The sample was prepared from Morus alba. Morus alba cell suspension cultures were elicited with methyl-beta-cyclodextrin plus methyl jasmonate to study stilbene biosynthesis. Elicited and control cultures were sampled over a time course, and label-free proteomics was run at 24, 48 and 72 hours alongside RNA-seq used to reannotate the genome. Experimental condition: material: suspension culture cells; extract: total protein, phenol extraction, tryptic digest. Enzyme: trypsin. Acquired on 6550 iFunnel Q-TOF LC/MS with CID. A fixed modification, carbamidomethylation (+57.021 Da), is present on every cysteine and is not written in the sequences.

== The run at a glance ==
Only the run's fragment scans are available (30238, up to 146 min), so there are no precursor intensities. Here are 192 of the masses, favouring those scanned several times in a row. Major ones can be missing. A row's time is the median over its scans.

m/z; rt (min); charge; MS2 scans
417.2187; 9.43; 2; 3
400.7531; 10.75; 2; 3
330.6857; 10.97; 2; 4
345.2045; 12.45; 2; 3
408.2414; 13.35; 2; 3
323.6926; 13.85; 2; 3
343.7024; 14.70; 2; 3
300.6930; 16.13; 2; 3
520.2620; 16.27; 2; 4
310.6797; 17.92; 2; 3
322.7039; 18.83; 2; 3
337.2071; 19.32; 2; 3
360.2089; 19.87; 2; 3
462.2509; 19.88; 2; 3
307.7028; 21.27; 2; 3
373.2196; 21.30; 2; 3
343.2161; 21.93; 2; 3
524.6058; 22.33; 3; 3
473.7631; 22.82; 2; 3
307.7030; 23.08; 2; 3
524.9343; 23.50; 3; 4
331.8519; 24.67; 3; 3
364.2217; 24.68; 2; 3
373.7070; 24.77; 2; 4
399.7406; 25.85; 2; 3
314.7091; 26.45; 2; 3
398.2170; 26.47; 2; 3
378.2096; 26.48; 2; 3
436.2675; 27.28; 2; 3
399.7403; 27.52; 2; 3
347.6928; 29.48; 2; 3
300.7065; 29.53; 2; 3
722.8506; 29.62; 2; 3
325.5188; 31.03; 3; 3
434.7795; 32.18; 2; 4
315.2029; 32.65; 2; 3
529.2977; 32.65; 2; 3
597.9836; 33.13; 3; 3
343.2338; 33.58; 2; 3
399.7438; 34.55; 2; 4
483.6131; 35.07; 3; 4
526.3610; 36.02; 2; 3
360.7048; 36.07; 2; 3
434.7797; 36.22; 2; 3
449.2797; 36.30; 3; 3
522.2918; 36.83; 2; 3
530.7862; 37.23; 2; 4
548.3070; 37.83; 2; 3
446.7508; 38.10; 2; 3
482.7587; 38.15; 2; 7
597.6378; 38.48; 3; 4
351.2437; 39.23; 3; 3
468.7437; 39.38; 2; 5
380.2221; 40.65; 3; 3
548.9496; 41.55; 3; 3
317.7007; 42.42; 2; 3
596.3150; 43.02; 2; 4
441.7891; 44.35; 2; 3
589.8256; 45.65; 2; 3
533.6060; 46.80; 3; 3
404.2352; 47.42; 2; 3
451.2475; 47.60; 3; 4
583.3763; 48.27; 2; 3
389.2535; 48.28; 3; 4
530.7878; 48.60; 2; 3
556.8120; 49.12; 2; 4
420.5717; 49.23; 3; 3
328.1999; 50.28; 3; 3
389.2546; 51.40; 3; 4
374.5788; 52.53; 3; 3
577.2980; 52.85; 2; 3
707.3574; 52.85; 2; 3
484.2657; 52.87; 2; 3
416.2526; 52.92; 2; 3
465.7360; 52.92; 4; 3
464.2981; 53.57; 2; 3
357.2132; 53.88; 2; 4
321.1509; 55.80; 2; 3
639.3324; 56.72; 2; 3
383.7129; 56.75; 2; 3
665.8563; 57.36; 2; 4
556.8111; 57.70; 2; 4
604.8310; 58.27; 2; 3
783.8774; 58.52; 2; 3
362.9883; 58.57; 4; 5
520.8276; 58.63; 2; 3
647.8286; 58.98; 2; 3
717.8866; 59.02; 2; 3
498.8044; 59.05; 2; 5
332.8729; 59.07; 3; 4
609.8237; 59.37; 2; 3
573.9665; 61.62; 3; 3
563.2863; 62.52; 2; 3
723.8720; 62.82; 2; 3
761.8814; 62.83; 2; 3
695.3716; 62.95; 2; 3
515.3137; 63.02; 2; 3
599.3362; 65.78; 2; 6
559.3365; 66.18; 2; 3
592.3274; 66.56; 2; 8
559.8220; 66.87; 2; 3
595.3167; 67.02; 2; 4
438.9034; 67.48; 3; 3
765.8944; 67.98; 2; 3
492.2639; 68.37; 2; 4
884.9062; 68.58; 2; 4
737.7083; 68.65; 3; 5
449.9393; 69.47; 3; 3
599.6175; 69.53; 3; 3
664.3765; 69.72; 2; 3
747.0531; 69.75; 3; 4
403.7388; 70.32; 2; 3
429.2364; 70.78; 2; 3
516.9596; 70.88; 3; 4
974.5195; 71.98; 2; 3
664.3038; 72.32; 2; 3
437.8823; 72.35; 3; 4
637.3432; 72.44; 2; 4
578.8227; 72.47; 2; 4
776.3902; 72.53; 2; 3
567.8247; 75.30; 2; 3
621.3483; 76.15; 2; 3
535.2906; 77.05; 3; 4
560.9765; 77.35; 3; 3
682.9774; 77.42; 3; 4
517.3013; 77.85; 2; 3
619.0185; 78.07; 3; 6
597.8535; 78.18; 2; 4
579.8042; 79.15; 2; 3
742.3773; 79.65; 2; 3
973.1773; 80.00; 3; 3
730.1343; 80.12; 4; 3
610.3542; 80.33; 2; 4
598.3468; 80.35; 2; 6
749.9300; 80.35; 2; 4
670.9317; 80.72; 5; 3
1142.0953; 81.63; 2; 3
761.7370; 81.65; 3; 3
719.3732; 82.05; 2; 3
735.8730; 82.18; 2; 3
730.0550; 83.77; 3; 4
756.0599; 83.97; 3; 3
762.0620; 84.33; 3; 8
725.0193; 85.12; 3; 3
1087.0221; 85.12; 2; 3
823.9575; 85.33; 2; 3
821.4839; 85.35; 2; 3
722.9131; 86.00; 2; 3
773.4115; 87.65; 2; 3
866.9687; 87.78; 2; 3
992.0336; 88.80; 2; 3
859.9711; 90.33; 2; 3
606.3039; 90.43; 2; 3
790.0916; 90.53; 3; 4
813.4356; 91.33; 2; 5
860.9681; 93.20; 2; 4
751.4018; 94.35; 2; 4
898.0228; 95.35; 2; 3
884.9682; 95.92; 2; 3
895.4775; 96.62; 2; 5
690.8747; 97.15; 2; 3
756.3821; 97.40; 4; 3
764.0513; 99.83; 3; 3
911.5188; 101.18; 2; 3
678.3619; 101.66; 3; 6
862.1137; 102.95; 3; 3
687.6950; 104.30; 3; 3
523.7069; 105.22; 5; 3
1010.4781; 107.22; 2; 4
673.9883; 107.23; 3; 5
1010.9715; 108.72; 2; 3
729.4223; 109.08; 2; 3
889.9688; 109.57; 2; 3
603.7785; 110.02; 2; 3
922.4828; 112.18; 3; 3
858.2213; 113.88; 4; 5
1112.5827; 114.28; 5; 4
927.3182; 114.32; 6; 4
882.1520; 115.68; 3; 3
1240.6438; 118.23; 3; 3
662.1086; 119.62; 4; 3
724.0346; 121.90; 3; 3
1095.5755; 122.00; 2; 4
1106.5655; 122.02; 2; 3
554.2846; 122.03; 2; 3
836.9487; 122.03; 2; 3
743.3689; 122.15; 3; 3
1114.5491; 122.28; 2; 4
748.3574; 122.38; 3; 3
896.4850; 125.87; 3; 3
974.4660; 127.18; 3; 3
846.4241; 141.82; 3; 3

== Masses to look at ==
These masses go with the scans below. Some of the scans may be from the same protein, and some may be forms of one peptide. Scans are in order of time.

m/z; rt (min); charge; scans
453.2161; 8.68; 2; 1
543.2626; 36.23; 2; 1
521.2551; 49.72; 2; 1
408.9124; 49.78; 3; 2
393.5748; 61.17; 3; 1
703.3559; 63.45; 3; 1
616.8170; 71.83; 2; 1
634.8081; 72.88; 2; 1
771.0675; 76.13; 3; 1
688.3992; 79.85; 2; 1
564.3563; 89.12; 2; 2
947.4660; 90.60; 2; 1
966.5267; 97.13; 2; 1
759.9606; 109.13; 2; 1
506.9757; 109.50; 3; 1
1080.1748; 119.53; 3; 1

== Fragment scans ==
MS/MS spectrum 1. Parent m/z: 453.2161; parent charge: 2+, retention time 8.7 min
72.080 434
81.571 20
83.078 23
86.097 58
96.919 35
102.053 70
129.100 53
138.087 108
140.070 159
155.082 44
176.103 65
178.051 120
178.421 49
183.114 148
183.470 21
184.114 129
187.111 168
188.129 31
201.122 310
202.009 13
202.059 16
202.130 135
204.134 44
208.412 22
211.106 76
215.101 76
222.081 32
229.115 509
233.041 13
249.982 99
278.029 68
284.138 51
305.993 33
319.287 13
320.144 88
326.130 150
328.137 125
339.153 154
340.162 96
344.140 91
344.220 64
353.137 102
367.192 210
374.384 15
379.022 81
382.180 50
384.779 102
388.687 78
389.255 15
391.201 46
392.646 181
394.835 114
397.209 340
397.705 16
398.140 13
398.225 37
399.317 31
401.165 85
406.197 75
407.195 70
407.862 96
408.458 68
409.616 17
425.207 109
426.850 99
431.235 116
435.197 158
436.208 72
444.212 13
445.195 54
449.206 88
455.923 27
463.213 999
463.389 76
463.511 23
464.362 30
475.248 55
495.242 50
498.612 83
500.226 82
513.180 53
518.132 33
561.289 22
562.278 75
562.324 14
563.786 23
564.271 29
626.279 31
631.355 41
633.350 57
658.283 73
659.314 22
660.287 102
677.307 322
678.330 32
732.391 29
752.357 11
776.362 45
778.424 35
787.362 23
What each peak is: {"imm. V": 72.080, "a1": 102.053, "y1-H2O": 129.100, "y2-NH3": 187.111, "a2": 201.122, "y2": 204.134, "b2-H2O": 211.106, "internal-VD": 215.101, "b2": 229.115, "b3-H2O": 326.130, "y7^2": 339.153, "b3": 344.140, "y8^2": 388.687, "y4": 406.197, "b4-H2O": 425.207, "p-H2O^2": 444.212, "y5-H2O": 445.195, "y5": 463.213, "b5": 500.226, "y6": 562.278, "y7-NH3": 660.287, "y7": 677.307, "y8": 776.362}
Rank 1: EVDVGSDGK
How sure: 99%
From: Putative calcium-binding protein CML13 (L484_023229, W9RYP5, Morus notabilis)

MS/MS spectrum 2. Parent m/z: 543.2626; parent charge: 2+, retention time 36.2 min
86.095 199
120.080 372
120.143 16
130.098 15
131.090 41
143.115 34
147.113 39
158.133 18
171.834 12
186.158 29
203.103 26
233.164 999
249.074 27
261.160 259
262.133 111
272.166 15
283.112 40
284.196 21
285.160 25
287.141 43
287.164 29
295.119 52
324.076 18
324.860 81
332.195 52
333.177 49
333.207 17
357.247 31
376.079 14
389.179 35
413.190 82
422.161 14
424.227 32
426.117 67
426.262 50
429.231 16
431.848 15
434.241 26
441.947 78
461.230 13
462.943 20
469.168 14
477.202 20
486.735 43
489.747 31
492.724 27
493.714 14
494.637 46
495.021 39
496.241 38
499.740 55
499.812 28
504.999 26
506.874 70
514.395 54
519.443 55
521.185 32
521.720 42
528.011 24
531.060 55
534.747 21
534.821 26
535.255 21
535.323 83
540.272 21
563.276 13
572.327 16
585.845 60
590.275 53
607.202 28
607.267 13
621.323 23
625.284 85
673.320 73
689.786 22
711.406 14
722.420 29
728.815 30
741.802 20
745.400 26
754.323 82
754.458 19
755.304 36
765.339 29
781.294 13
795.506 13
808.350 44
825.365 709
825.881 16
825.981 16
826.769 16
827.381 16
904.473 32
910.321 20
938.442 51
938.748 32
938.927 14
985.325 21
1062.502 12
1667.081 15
What each peak is: {"imm. L/I": 86.095, "imm. F": 120.080, "y1": 147.113, "a2": 233.164, "b2": 261.160, "b3": 332.195, "y3": 333.177, "y7^2": 413.190, "y4": 496.241, "p-NH3^2": 534.747, "b5": 590.275, "y5-H2O": 607.267, "y5": 625.284, "y6": 754.323, "y7-NH3": 808.350, "y7": 825.365, "y8": 938.442}
Rank 1: FIAEEYADK
How sure: 99%
From: glutathione transferase (L484_009076, W9QLQ7, Morus notabilis)

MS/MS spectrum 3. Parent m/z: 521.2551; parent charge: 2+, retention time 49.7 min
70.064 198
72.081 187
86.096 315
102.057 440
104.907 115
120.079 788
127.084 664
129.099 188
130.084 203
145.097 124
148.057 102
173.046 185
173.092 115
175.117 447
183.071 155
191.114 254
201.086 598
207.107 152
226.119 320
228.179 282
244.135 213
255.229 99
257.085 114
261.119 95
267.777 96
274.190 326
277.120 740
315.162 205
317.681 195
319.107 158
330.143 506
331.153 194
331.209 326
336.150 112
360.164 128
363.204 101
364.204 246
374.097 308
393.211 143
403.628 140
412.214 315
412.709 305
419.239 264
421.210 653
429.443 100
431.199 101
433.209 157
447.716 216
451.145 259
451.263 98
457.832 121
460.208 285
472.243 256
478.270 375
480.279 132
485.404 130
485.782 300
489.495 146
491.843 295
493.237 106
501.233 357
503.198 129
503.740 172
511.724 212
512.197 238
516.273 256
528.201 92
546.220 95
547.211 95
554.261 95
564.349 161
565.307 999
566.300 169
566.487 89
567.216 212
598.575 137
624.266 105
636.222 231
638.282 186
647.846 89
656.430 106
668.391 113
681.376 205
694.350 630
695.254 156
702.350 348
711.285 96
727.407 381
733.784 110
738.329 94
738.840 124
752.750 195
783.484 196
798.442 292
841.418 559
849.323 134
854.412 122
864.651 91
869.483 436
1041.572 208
What each peak is: {"imm. V": 72.081, "imm. F": 120.079, "a2": 173.092, "y1": 175.117, "b2": 201.086, "y2": 274.190, "b3-H2O": 330.143, "y3": 331.209, "y7-H2O^2": 412.214, "y7^2": 421.210, "y8-H2O^2": 447.716, "y4": 478.270, "b5-H2O": 546.220, "y5": 565.307, "y6": 694.350, "b6": 711.285, "y7": 841.418}
Rank 1: EAFESFGVR
How sure: 99%
From: Pyrroline-5-carboxylate reductase (P5CRI, A0A7S8MU93, Morus alba)

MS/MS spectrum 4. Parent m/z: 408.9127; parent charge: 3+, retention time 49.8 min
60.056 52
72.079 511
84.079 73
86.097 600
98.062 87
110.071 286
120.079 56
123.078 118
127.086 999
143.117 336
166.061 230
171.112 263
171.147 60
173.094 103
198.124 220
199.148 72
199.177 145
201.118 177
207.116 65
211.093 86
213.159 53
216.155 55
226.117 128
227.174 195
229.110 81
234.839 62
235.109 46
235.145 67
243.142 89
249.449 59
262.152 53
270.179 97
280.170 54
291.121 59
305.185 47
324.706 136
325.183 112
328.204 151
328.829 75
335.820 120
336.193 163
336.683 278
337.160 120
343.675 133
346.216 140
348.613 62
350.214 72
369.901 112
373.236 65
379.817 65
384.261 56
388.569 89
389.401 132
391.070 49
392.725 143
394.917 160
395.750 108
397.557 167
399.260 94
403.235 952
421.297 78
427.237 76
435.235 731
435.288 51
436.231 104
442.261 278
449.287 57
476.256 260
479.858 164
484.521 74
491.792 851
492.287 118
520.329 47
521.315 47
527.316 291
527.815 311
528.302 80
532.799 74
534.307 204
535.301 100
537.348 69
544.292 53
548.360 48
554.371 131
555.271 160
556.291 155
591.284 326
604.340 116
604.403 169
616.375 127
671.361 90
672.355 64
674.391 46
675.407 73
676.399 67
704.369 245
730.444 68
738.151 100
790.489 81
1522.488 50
What each peak is: {"imm. V": 72.079, "imm. L/I": 86.097, "imm. H": 110.071, "b2-NH3": 226.117, "b2": 243.142, "internal-AVV": 270.179, "b3-NH3": 325.183, "b6^2": 346.216, "y6^2": 392.725, "b7^2": 395.750, "p-NH3^3": 403.235, "y3": 435.235, "y7^2": 442.261, "internal-VVIH": 449.287, "y8^2": 491.792, "y9^2": 527.316, "y9^2 13C": 527.815, "y4": 534.307, "b5-NH3": 537.348, "b5": 554.371, "y5": 671.361, "b6-NH3": 674.391, "b7": 790.489}
Rank 1: K[Carbamyl]AVVIHVPYR
How sure: 60%
Lower-ranked matches: [Carbamyl]-KAVVIHVPYR (30%)
The site of the modification is ambiguous.
From: 40S ribosomal protein S7 (L484_019950, W9R7J6, Morus notabilis)

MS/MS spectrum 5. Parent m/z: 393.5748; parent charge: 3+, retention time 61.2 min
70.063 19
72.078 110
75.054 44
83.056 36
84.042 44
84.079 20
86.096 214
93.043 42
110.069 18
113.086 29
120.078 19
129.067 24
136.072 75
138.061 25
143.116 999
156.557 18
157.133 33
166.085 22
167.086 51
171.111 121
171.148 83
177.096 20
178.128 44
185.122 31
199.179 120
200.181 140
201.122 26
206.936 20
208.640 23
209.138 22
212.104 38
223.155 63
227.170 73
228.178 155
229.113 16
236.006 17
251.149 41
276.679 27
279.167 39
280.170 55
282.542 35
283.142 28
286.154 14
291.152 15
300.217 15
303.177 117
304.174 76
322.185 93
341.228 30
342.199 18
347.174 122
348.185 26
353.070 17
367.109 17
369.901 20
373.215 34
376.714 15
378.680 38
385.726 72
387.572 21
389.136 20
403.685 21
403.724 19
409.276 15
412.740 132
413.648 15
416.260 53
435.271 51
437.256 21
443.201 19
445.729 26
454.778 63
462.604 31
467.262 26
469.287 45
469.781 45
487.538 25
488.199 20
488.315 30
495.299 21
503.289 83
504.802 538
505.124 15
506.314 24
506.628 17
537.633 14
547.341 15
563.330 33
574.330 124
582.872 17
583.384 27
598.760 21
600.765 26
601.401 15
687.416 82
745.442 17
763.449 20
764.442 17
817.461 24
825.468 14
What each peak is: {"imm. L/I": 86.096, "imm. H": 110.069, "internal-GA": 129.067, "a2": 143.116, "b2": 171.111, "internal-SL": 201.122, "internal-LH-CO": 223.155, "internal-LH": 251.149, "y3-NH3": 286.154, "y3": 303.177, "internal-ALH": 322.185, "b8-H2O^2": 373.215, "p-H2O^3": 387.572, "y8^2": 412.740, "y4": 416.260, "internal-IALH": 435.271, "y9^2": 469.287, "y5": 503.289, "y10^2": 504.802, "y6": 574.330, "y7": 687.416, "b8-H2O": 745.442, "b8": 763.449}
Rank 1: GIALHLASLGAR
How sure: 99%
From: Short-chain type (L484_002836, W9QIF4, Morus notabilis)

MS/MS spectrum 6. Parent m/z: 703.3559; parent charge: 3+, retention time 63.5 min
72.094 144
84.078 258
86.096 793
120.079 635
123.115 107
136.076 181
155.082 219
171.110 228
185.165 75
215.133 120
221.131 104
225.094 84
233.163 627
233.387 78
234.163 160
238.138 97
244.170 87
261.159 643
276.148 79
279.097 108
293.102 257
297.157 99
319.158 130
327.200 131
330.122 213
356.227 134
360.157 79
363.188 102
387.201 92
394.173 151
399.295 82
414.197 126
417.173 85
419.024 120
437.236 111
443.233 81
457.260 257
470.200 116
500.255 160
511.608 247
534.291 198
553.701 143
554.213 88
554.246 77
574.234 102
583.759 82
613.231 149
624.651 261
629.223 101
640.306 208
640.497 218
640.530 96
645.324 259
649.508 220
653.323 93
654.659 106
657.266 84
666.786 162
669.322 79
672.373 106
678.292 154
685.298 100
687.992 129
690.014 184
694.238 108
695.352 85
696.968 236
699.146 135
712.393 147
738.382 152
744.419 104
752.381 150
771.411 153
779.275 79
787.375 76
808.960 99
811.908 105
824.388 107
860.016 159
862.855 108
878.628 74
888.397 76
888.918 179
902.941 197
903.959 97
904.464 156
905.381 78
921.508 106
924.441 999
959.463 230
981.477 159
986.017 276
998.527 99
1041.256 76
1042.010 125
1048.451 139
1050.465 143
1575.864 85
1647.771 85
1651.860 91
What each peak is: {"imm. L/I": 86.096, "imm. F": 120.079, "imm. Y": 136.076, "a2": 233.163, "b2": 261.159, "y3": 363.188, "b4-H2O": 443.233, "y4": 500.255, "y6": 712.393, "b7": 824.388, "y15^2": 888.918, "y16^2": 924.441, "b17^2": 981.477, "y9": 998.527, "y14": 1647.771}
Rank 1: FIAEEYADK[Carbamyl]GTQLVHSEK
How sure: 55%
Lower-ranked matches: another sequence or form (45%)
From: glutathione transferase (L484_009076, W9QLQ7, Morus notabilis), if the peptide is right

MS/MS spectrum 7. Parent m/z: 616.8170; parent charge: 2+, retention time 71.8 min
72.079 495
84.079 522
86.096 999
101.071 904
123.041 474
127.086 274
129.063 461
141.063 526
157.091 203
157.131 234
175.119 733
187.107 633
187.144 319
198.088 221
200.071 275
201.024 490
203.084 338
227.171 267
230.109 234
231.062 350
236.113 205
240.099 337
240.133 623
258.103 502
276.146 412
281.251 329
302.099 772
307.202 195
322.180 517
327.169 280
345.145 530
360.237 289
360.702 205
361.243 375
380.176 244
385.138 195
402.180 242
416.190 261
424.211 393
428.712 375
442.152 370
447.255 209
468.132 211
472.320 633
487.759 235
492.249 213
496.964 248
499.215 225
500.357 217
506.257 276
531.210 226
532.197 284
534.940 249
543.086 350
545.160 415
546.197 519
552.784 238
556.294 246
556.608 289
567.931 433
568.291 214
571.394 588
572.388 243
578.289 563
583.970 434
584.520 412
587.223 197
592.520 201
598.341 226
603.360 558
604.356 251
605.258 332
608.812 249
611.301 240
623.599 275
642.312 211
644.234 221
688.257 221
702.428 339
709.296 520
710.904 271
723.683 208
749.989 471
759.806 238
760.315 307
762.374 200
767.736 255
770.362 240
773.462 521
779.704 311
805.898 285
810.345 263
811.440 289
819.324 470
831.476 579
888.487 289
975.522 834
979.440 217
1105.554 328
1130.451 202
What each peak is: {"imm. V": 72.079, "imm. L/I": 86.096, "y1": 175.119, "b3": 302.099, "y4": 472.320, "y5": 603.360, "b7": 760.315, "y7": 831.476}
Rank 1: ADDVDLMIIAR picked at isotope +1
How sure: 40%
Lower-ranked matches: another sequence or form (60%)
From: ATP-dependent zinc metalloprotease FTSH 4 (L484_019494, W9R3M1, Morus notabilis), if the peptide is right

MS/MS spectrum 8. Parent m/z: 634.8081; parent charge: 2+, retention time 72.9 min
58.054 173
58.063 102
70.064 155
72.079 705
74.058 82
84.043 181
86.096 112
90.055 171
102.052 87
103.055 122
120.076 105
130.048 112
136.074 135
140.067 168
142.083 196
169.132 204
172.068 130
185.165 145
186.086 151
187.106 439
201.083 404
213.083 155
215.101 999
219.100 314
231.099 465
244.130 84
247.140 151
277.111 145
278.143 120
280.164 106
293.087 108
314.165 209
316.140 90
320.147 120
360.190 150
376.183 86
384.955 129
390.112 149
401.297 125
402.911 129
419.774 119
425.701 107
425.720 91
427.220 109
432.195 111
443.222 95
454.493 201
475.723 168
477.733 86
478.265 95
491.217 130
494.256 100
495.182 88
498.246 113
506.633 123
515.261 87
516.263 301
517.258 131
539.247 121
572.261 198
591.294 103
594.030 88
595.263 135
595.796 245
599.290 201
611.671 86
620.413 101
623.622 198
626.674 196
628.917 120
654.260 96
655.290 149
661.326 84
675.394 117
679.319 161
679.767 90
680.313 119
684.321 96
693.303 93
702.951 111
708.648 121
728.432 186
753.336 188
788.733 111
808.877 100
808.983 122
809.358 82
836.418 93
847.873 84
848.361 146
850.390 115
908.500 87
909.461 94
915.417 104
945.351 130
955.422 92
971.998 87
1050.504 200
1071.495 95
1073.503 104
What each peak is: {"imm. P": 70.064, "imm. V": 72.079, "imm. T": 74.058, "imm. E-H2O": 84.043, "y1": 90.055, "imm. Y": 136.074, "a2": 187.106, "y2-H2O": 201.083, "b2": 215.101, "y2": 219.100, "b3": 314.165, "y3": 320.147, "internal-YPV": 360.190, "internal-VFE": 376.183, "b4-H2O": 443.222, "y5-H2O": 498.246, "y5": 516.263, "internal-VFEY": 539.247, "b5-H2O": 572.261, "y6-H2O": 661.326, "y6": 679.319, "b6": 753.336, "b7": 850.390, "y8": 955.422, "b9": 1050.504}
Rank 1: DVVFEYPVTEA
How sure: 99%
From: 40S ribosomal protein S7 (L484_019950, W9R7J6, Morus notabilis)

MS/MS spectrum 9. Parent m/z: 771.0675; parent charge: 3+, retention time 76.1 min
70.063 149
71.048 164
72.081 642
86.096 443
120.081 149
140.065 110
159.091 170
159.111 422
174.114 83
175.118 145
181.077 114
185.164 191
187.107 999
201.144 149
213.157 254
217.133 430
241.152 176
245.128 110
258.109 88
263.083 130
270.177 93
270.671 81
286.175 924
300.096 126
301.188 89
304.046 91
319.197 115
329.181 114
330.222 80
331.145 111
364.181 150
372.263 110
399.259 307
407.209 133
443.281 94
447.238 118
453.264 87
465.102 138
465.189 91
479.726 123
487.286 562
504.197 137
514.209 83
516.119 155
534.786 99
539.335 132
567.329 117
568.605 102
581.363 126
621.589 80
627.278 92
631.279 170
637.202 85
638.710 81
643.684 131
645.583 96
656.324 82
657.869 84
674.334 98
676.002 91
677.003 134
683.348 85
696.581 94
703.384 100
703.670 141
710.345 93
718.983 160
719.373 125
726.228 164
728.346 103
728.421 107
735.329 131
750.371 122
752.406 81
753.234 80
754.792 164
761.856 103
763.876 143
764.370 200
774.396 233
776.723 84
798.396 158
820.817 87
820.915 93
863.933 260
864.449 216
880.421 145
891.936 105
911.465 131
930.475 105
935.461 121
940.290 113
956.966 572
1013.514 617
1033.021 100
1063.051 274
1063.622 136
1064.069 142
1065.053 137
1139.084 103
What each peak is: {"imm. P": 70.063, "imm. V": 72.081, "imm. L/I": 86.096, "imm. W": 159.091, "a2": 159.111, "internal-VL-CO": 185.164, "b2": 187.107, "internal-VL": 213.157, "b3": 286.175, "y3-H2O": 301.188, "y3": 319.197, "internal-SIQ": 329.181, "b4": 399.259, "y5": 487.286, "b5-H2O": 567.329, "y15^2": 763.876, "y8": 774.396, "y17^2": 863.933, "y18^2": 956.966, "y19^2": 1013.514, "y20^2": 1063.051}
Rank 1: SVVLWSIQDHISATATDPAATK
How sure: 90%
From: WD-40 repeat-containing protein MSI4 (L484_027277, W9QS57, Morus notabilis)

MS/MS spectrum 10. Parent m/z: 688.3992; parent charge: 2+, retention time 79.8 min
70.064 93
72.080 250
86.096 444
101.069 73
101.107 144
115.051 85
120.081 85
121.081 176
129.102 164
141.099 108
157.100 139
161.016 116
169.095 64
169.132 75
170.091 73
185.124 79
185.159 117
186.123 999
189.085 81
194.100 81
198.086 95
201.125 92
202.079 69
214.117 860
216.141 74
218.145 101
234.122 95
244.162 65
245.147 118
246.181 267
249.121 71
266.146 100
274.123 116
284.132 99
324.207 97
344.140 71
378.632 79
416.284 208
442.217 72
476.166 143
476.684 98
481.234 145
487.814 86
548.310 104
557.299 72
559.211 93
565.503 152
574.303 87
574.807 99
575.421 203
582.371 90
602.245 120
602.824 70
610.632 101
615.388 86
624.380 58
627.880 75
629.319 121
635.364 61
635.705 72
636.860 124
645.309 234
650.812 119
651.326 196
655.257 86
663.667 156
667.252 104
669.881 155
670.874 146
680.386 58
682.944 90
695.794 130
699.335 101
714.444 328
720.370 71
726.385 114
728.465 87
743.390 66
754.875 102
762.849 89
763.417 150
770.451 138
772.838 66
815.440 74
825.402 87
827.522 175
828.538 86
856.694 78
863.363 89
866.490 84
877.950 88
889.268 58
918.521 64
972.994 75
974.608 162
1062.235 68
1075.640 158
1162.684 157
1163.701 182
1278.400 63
What each peak is: {"imm. V": 72.080, "imm. L/I": 86.096, "imm. K": 101.107, "imm. F": 120.081, "y1-H2O": 129.102, "a2": 186.123, "b2": 214.117, "y2": 246.181, "y4": 416.284, "y9^2": 487.814, "y6": 615.388, "b6-NH3": 645.309, "y7": 714.444, "y8": 827.522, "y9": 974.608, "y10": 1075.640, "y11": 1162.684}
Rank 1: NVSTFLVQAGIVK
How sure: 99%
From: Protein translation factor SUI1-1-like protein (L484_018261, W9SAM2, Morus notabilis)

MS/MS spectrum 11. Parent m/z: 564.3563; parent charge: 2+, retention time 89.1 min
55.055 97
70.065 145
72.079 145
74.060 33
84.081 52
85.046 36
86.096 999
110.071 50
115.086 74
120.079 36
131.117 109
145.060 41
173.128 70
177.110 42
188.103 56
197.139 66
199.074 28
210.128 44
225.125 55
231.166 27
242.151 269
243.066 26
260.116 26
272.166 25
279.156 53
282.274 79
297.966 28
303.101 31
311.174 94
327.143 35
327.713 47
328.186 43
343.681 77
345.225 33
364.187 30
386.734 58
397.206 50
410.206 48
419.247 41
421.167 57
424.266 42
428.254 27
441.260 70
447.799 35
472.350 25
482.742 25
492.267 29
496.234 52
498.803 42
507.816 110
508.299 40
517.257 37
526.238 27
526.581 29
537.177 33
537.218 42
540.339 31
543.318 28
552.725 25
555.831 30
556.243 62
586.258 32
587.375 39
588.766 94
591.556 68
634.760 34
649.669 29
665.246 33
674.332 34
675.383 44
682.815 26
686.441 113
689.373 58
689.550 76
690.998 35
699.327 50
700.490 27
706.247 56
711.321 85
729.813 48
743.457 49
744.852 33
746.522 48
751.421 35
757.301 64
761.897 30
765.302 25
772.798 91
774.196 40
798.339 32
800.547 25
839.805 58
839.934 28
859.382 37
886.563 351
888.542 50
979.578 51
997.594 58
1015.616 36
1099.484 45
What each peak is: {"imm. V": 72.079, "imm. K-NH3": 84.081, "imm. L/I": 86.096, "b2-NH3": 225.125, "b2": 242.151, "b3-H2O": 311.174, "internal-LVD": 328.186, "internal-QSLV": 428.254, "y4": 472.350, "y9-H2O^2": 498.803, "y9^2": 507.816, "y5": 587.375, "y6": 686.441, "y8": 886.563, "y9-NH3": 997.594}
Rank 1: IQSLVDLLVK
How sure: 99%
From: Tether containing UBX domain for GLUT4 (L484_017661, W9S8K7, Morus notabilis)

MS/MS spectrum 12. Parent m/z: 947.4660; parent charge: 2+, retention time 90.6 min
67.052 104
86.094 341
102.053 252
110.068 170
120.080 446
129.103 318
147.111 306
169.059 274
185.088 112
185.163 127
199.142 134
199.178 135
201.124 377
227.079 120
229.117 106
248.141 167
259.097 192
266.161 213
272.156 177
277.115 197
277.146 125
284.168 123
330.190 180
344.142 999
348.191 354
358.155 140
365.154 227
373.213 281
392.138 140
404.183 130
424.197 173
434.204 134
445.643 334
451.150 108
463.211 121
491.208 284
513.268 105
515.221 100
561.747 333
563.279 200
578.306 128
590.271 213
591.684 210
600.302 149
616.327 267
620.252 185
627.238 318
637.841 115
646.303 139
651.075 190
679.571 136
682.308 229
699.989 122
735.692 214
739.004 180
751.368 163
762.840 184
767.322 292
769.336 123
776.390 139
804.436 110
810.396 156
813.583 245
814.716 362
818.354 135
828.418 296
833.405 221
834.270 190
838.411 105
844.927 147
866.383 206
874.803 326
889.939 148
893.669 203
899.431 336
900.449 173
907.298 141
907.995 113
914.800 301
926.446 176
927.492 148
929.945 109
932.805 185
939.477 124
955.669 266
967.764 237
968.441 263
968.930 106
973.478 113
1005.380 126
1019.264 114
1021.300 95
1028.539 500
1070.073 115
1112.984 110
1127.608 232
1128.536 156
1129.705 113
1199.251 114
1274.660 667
What each peak is: {"imm. L/I": 86.094, "imm. E": 102.053, "imm. H": 110.068, "imm. F": 120.080, "y1-H2O": 129.103, "y1": 147.111, "a2": 201.124, "b2": 229.117, "y2-H2O": 266.161, "y2": 284.168, "b3": 344.142, "internal-FVT": 348.191, "b4": 491.208, "y5": 513.268, "y6": 600.302, "b5": 620.252, "y12^2": 637.841, "b6": 767.322, "y8-H2O": 810.396, "y8": 828.418, "y15^2": 833.405, "b7": 866.383, "y16^2": 889.939, "y9": 927.492, "y10": 1028.539, "y11": 1127.608, "y12": 1274.660}
Rank 1: DLDFEFVTVDLSTGAHK
How sure: 99%
From: glutathione transferase (L484_009076, W9QLQ7, Morus notabilis)

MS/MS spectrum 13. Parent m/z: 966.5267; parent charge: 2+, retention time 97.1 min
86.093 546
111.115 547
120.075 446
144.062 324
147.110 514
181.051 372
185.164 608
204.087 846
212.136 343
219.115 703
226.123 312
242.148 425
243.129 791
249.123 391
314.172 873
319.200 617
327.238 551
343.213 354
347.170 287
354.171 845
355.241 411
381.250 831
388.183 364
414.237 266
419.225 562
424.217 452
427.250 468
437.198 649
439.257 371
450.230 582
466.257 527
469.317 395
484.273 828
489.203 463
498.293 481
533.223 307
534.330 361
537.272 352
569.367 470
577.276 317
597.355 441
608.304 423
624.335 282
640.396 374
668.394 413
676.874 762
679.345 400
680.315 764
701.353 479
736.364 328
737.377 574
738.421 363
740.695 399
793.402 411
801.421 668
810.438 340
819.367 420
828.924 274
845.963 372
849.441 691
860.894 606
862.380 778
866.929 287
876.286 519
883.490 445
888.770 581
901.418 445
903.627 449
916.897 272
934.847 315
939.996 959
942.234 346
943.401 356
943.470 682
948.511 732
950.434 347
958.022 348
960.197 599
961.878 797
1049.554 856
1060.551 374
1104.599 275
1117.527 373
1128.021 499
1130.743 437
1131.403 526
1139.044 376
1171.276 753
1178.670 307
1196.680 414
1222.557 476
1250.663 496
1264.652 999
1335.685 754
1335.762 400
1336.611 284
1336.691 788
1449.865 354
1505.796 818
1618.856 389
What each peak is: {"imm. L/I": 86.093, "y1": 147.110, "internal-ALG": 242.148, "b2": 243.129, "b3": 314.172, "y3": 319.200, "internal-ASQT": 388.183, "b4": 427.250, "y4": 450.230, "y10-NH3^2": 466.257, "b5": 484.273, "y5": 537.272, "b6": 597.355, "y6": 608.304, "a7": 640.396, "b7": 668.394, "y7": 679.345, "y8": 736.364, "y17-NH3^2": 801.421, "y9": 849.441, "b9": 883.490, "y10": 948.511, "p-NH3^2": 958.022, "y11": 1049.554, "b12-H2O": 1178.670, "b12": 1196.680, "y13": 1264.652, "y14": 1335.685, "y14 13C": 1336.691, "y16": 1505.796, "y17": 1618.856}
Rank 1: ELALGLASQTVLGAASMATK
How sure: 99%
From: Pyrroline-5-carboxylate reductase (P5CRI, A0A7S8MU93, Morus alba)

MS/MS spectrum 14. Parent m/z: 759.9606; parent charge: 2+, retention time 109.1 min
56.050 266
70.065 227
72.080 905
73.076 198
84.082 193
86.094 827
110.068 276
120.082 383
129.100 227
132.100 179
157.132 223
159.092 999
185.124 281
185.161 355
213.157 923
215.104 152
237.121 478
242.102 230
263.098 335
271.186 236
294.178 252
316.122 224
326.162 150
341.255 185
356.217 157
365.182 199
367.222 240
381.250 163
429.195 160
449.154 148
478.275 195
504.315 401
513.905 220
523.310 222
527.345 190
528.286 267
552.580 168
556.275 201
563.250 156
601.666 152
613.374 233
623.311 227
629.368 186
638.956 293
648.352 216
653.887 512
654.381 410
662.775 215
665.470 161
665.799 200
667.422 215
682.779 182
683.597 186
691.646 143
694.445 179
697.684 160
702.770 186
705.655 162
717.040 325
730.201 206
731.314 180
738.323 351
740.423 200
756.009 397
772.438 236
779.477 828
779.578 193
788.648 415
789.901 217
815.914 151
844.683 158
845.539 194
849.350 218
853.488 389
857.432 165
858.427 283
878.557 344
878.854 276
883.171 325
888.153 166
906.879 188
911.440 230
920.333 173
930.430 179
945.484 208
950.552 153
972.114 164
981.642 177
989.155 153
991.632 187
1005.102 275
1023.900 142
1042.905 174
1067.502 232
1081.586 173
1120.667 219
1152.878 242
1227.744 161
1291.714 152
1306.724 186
What each peak is: {"imm. P": 70.065, "imm. V": 72.080, "imm. K-NH3": 84.082, "imm. L/I": 86.094, "imm. F": 120.082, "imm. W": 159.092, "a2": 185.161, "b2": 213.157, "y2": 294.178, "y4": 504.315, "b4": 528.286, "b10^2": 613.374, "y10^2": 653.887, "b6": 740.423, "y6": 779.477, "y7": 878.557, "y8": 991.632, "y9": 1120.667, "y10": 1306.724}
Rank 1: LVWELVFKPLFK
How sure: 99%
From: glutathione transferase (L484_009076, W9QLQ7, Morus notabilis)

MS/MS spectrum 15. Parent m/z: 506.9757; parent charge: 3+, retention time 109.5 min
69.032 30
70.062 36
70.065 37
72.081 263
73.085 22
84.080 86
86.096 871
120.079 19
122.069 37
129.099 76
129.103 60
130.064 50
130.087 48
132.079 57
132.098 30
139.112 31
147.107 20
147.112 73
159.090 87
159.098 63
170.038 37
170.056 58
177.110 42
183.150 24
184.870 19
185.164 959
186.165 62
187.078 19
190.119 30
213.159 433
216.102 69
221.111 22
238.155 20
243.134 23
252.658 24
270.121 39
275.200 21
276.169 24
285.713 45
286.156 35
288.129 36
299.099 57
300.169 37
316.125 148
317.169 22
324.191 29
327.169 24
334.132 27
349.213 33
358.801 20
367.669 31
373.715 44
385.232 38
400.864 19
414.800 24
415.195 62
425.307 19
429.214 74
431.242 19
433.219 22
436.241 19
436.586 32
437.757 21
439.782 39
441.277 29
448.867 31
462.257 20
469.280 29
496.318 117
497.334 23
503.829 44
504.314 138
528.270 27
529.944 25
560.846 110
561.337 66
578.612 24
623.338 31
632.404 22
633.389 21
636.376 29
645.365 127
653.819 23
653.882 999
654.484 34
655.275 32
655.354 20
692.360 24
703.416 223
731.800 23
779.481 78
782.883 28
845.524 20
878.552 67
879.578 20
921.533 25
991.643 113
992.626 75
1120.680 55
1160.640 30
The same neutral mass as scan 14, in a different charge state and at about the same time. Shared peaks include that scan's b2, y4, y6, y7, y8, y9 and y10^2.
What each peak is: {"imm. P": 70.065, "imm. V": 72.081, "imm. V 13C": 73.085, "imm. K-NH3": 84.080, "imm. L/I": 86.096, "imm. F": 120.079, "y1-H2O": 129.103, "y1-NH3": 130.087, "y1": 147.112, "imm. W": 159.090, "a2": 185.164, "a2 13C": 186.165, "b2": 213.159, "internal-EL": 243.134, "y4^2": 252.658, "y2-H2O": 276.169, "internal-VW": 286.156, "internal-VWE": 415.195, "internal-WEL": 429.214, "y7^2": 439.782, "y11^3": 469.280, "y8^2": 496.318, "y4": 504.314, "y9^2": 560.846, "y5": 632.404, "y10-NH3^2": 645.365, "y10^2": 653.882, "y11^2": 703.416, "y6": 779.481, "y7": 878.552, "y8": 991.643, "y9": 1120.680}
Rank 1: LVWELVFKPLFK
How sure: 99%
From: glutathione transferase (L484_009076, W9QLQ7, Morus notabilis)

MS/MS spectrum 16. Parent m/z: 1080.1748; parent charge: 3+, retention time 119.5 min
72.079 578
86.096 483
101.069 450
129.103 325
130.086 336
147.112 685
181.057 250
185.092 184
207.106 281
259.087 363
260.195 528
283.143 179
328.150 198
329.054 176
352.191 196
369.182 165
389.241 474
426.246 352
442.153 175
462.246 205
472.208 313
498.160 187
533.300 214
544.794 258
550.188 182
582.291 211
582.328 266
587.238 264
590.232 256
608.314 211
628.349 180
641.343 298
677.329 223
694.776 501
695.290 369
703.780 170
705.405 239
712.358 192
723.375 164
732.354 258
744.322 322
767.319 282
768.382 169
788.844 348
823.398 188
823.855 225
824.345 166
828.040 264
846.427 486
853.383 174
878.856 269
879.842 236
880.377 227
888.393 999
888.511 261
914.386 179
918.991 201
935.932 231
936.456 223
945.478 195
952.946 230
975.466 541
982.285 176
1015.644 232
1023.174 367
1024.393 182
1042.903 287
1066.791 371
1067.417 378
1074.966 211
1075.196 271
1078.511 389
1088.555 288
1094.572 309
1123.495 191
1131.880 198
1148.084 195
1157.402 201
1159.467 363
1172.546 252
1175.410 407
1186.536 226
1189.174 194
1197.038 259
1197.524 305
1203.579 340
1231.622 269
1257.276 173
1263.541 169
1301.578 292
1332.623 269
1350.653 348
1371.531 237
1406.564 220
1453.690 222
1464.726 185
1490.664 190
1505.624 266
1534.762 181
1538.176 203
What each peak is: {"imm. V": 72.079, "imm. L/I": 86.096, "y1-H2O": 129.103, "y1-NH3": 130.086, "y1": 147.112, "y2": 260.195, "internal-EPT": 328.150, "y3": 389.241, "b5": 587.238, "b12-H2O^2": 694.776, "b12^2": 703.780, "y12-H2O^2": 723.375, "b13-H2O^2": 744.322, "b7-H2O": 767.319, "b14^2": 788.844, "y14-NH3^2": 823.398, "y7": 846.427, "b16^2": 888.393, "b8": 914.386, "b17-H2O^2": 935.932, "y8": 975.466, "y9": 1088.555, "b20-H2O^2": 1123.495, "y10-NH3": 1186.536, "b21^2": 1197.038, "y10": 1203.579, "y11-H2O": 1332.623, "y11": 1350.653, "b12": 1406.564, "b13": 1505.624, "y13": 1534.762, "b27-NH3^2": 1538.176}
Rank 1: [Formyl]-DKDAEPTEFEESVAQAIFDLENTNQELK
How sure: 50%
Lower-ranked matches: another sequence or form (50%)
From: 40S ribosomal protein S7 (L484_019950, W9R7J6, Morus notabilis), if the peptide is right

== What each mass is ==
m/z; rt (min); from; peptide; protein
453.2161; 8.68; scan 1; EVDVGSDGK; Putative calcium-binding protein CML13 (W9RYP5)
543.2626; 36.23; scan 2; FIAEEYADK; glutathione transferase (W9QLQ7)
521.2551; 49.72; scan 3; EAFESFGVR; P5CRI
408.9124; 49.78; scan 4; K[Carbamyl]AVVIHVPYR (site uncertain); 40S ribosomal protein S7 (W9R7J6)
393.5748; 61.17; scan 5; GIALHLASLGAR; Short-chain type (W9QIF4)
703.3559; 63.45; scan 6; FIAEEYADK[Carbamyl]GTQLVHSEK (uncertain); glutathione transferase (W9QLQ7), if the peptide is right
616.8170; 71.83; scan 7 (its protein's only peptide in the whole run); ADDVDLMIIAR picked at isotope +1 (only a guess); ATP-dependent zinc metalloprotease FTSH 4 (W9R3M1), if the peptide is right (rests on one peptide)
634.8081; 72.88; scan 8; DVVFEYPVTEA; 40S ribosomal protein S7 (W9R7J6)
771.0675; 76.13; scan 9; SVVLWSIQDHISATATDPAATK; WD-40 repeat-containing protein MSI4 (W9QS57)
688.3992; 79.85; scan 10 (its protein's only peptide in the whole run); NVSTFLVQAGIVK; Protein translation factor SUI1-1-like protein (W9SAM2) (rests on one peptide)
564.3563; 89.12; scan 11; IQSLVDLLVK; Tether containing UBX domain for GLUT4 (W9S8K7)
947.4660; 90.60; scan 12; DLDFEFVTVDLSTGAHK; glutathione transferase (W9QLQ7)
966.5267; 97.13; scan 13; ELALGLASQTVLGAASMATK; P5CRI
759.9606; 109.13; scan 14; LVWELVFKPLFK; glutathione transferase (W9QLQ7)
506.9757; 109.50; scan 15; LVWELVFKPLFK; glutathione transferase (W9QLQ7)
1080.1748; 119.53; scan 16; [Formyl]-DKDAEPTEFEESVAQAIFDLENTNQELK (uncertain); 40S ribosomal protein S7 (W9R7J6), if the peptide is right

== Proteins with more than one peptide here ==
- Scans 2, 12, 14 and 15: 3 peptides of glutathione transferase (L484_009076, W9QLQ7, Morus notabilis). These scans cover residues 26-42, 118-126 and 159-170 of its 257 residues. Scan 6 may belong here too.
- Scans 3 and 13: 2 peptides of Pyrroline-5-carboxylate reductase (P5CRI, A0A7S8MU93, Morus alba). These scans cover residues 52-60 and 205-224 of its 274 residues.
- Scans 4 and 8: 2 peptides of 40S ribosomal protein S7 (L484_019950, W9R7J6, Morus notabilis). These scans cover residues 59-68 and 181-191 of its 191 residues. Scan 16 may belong here too.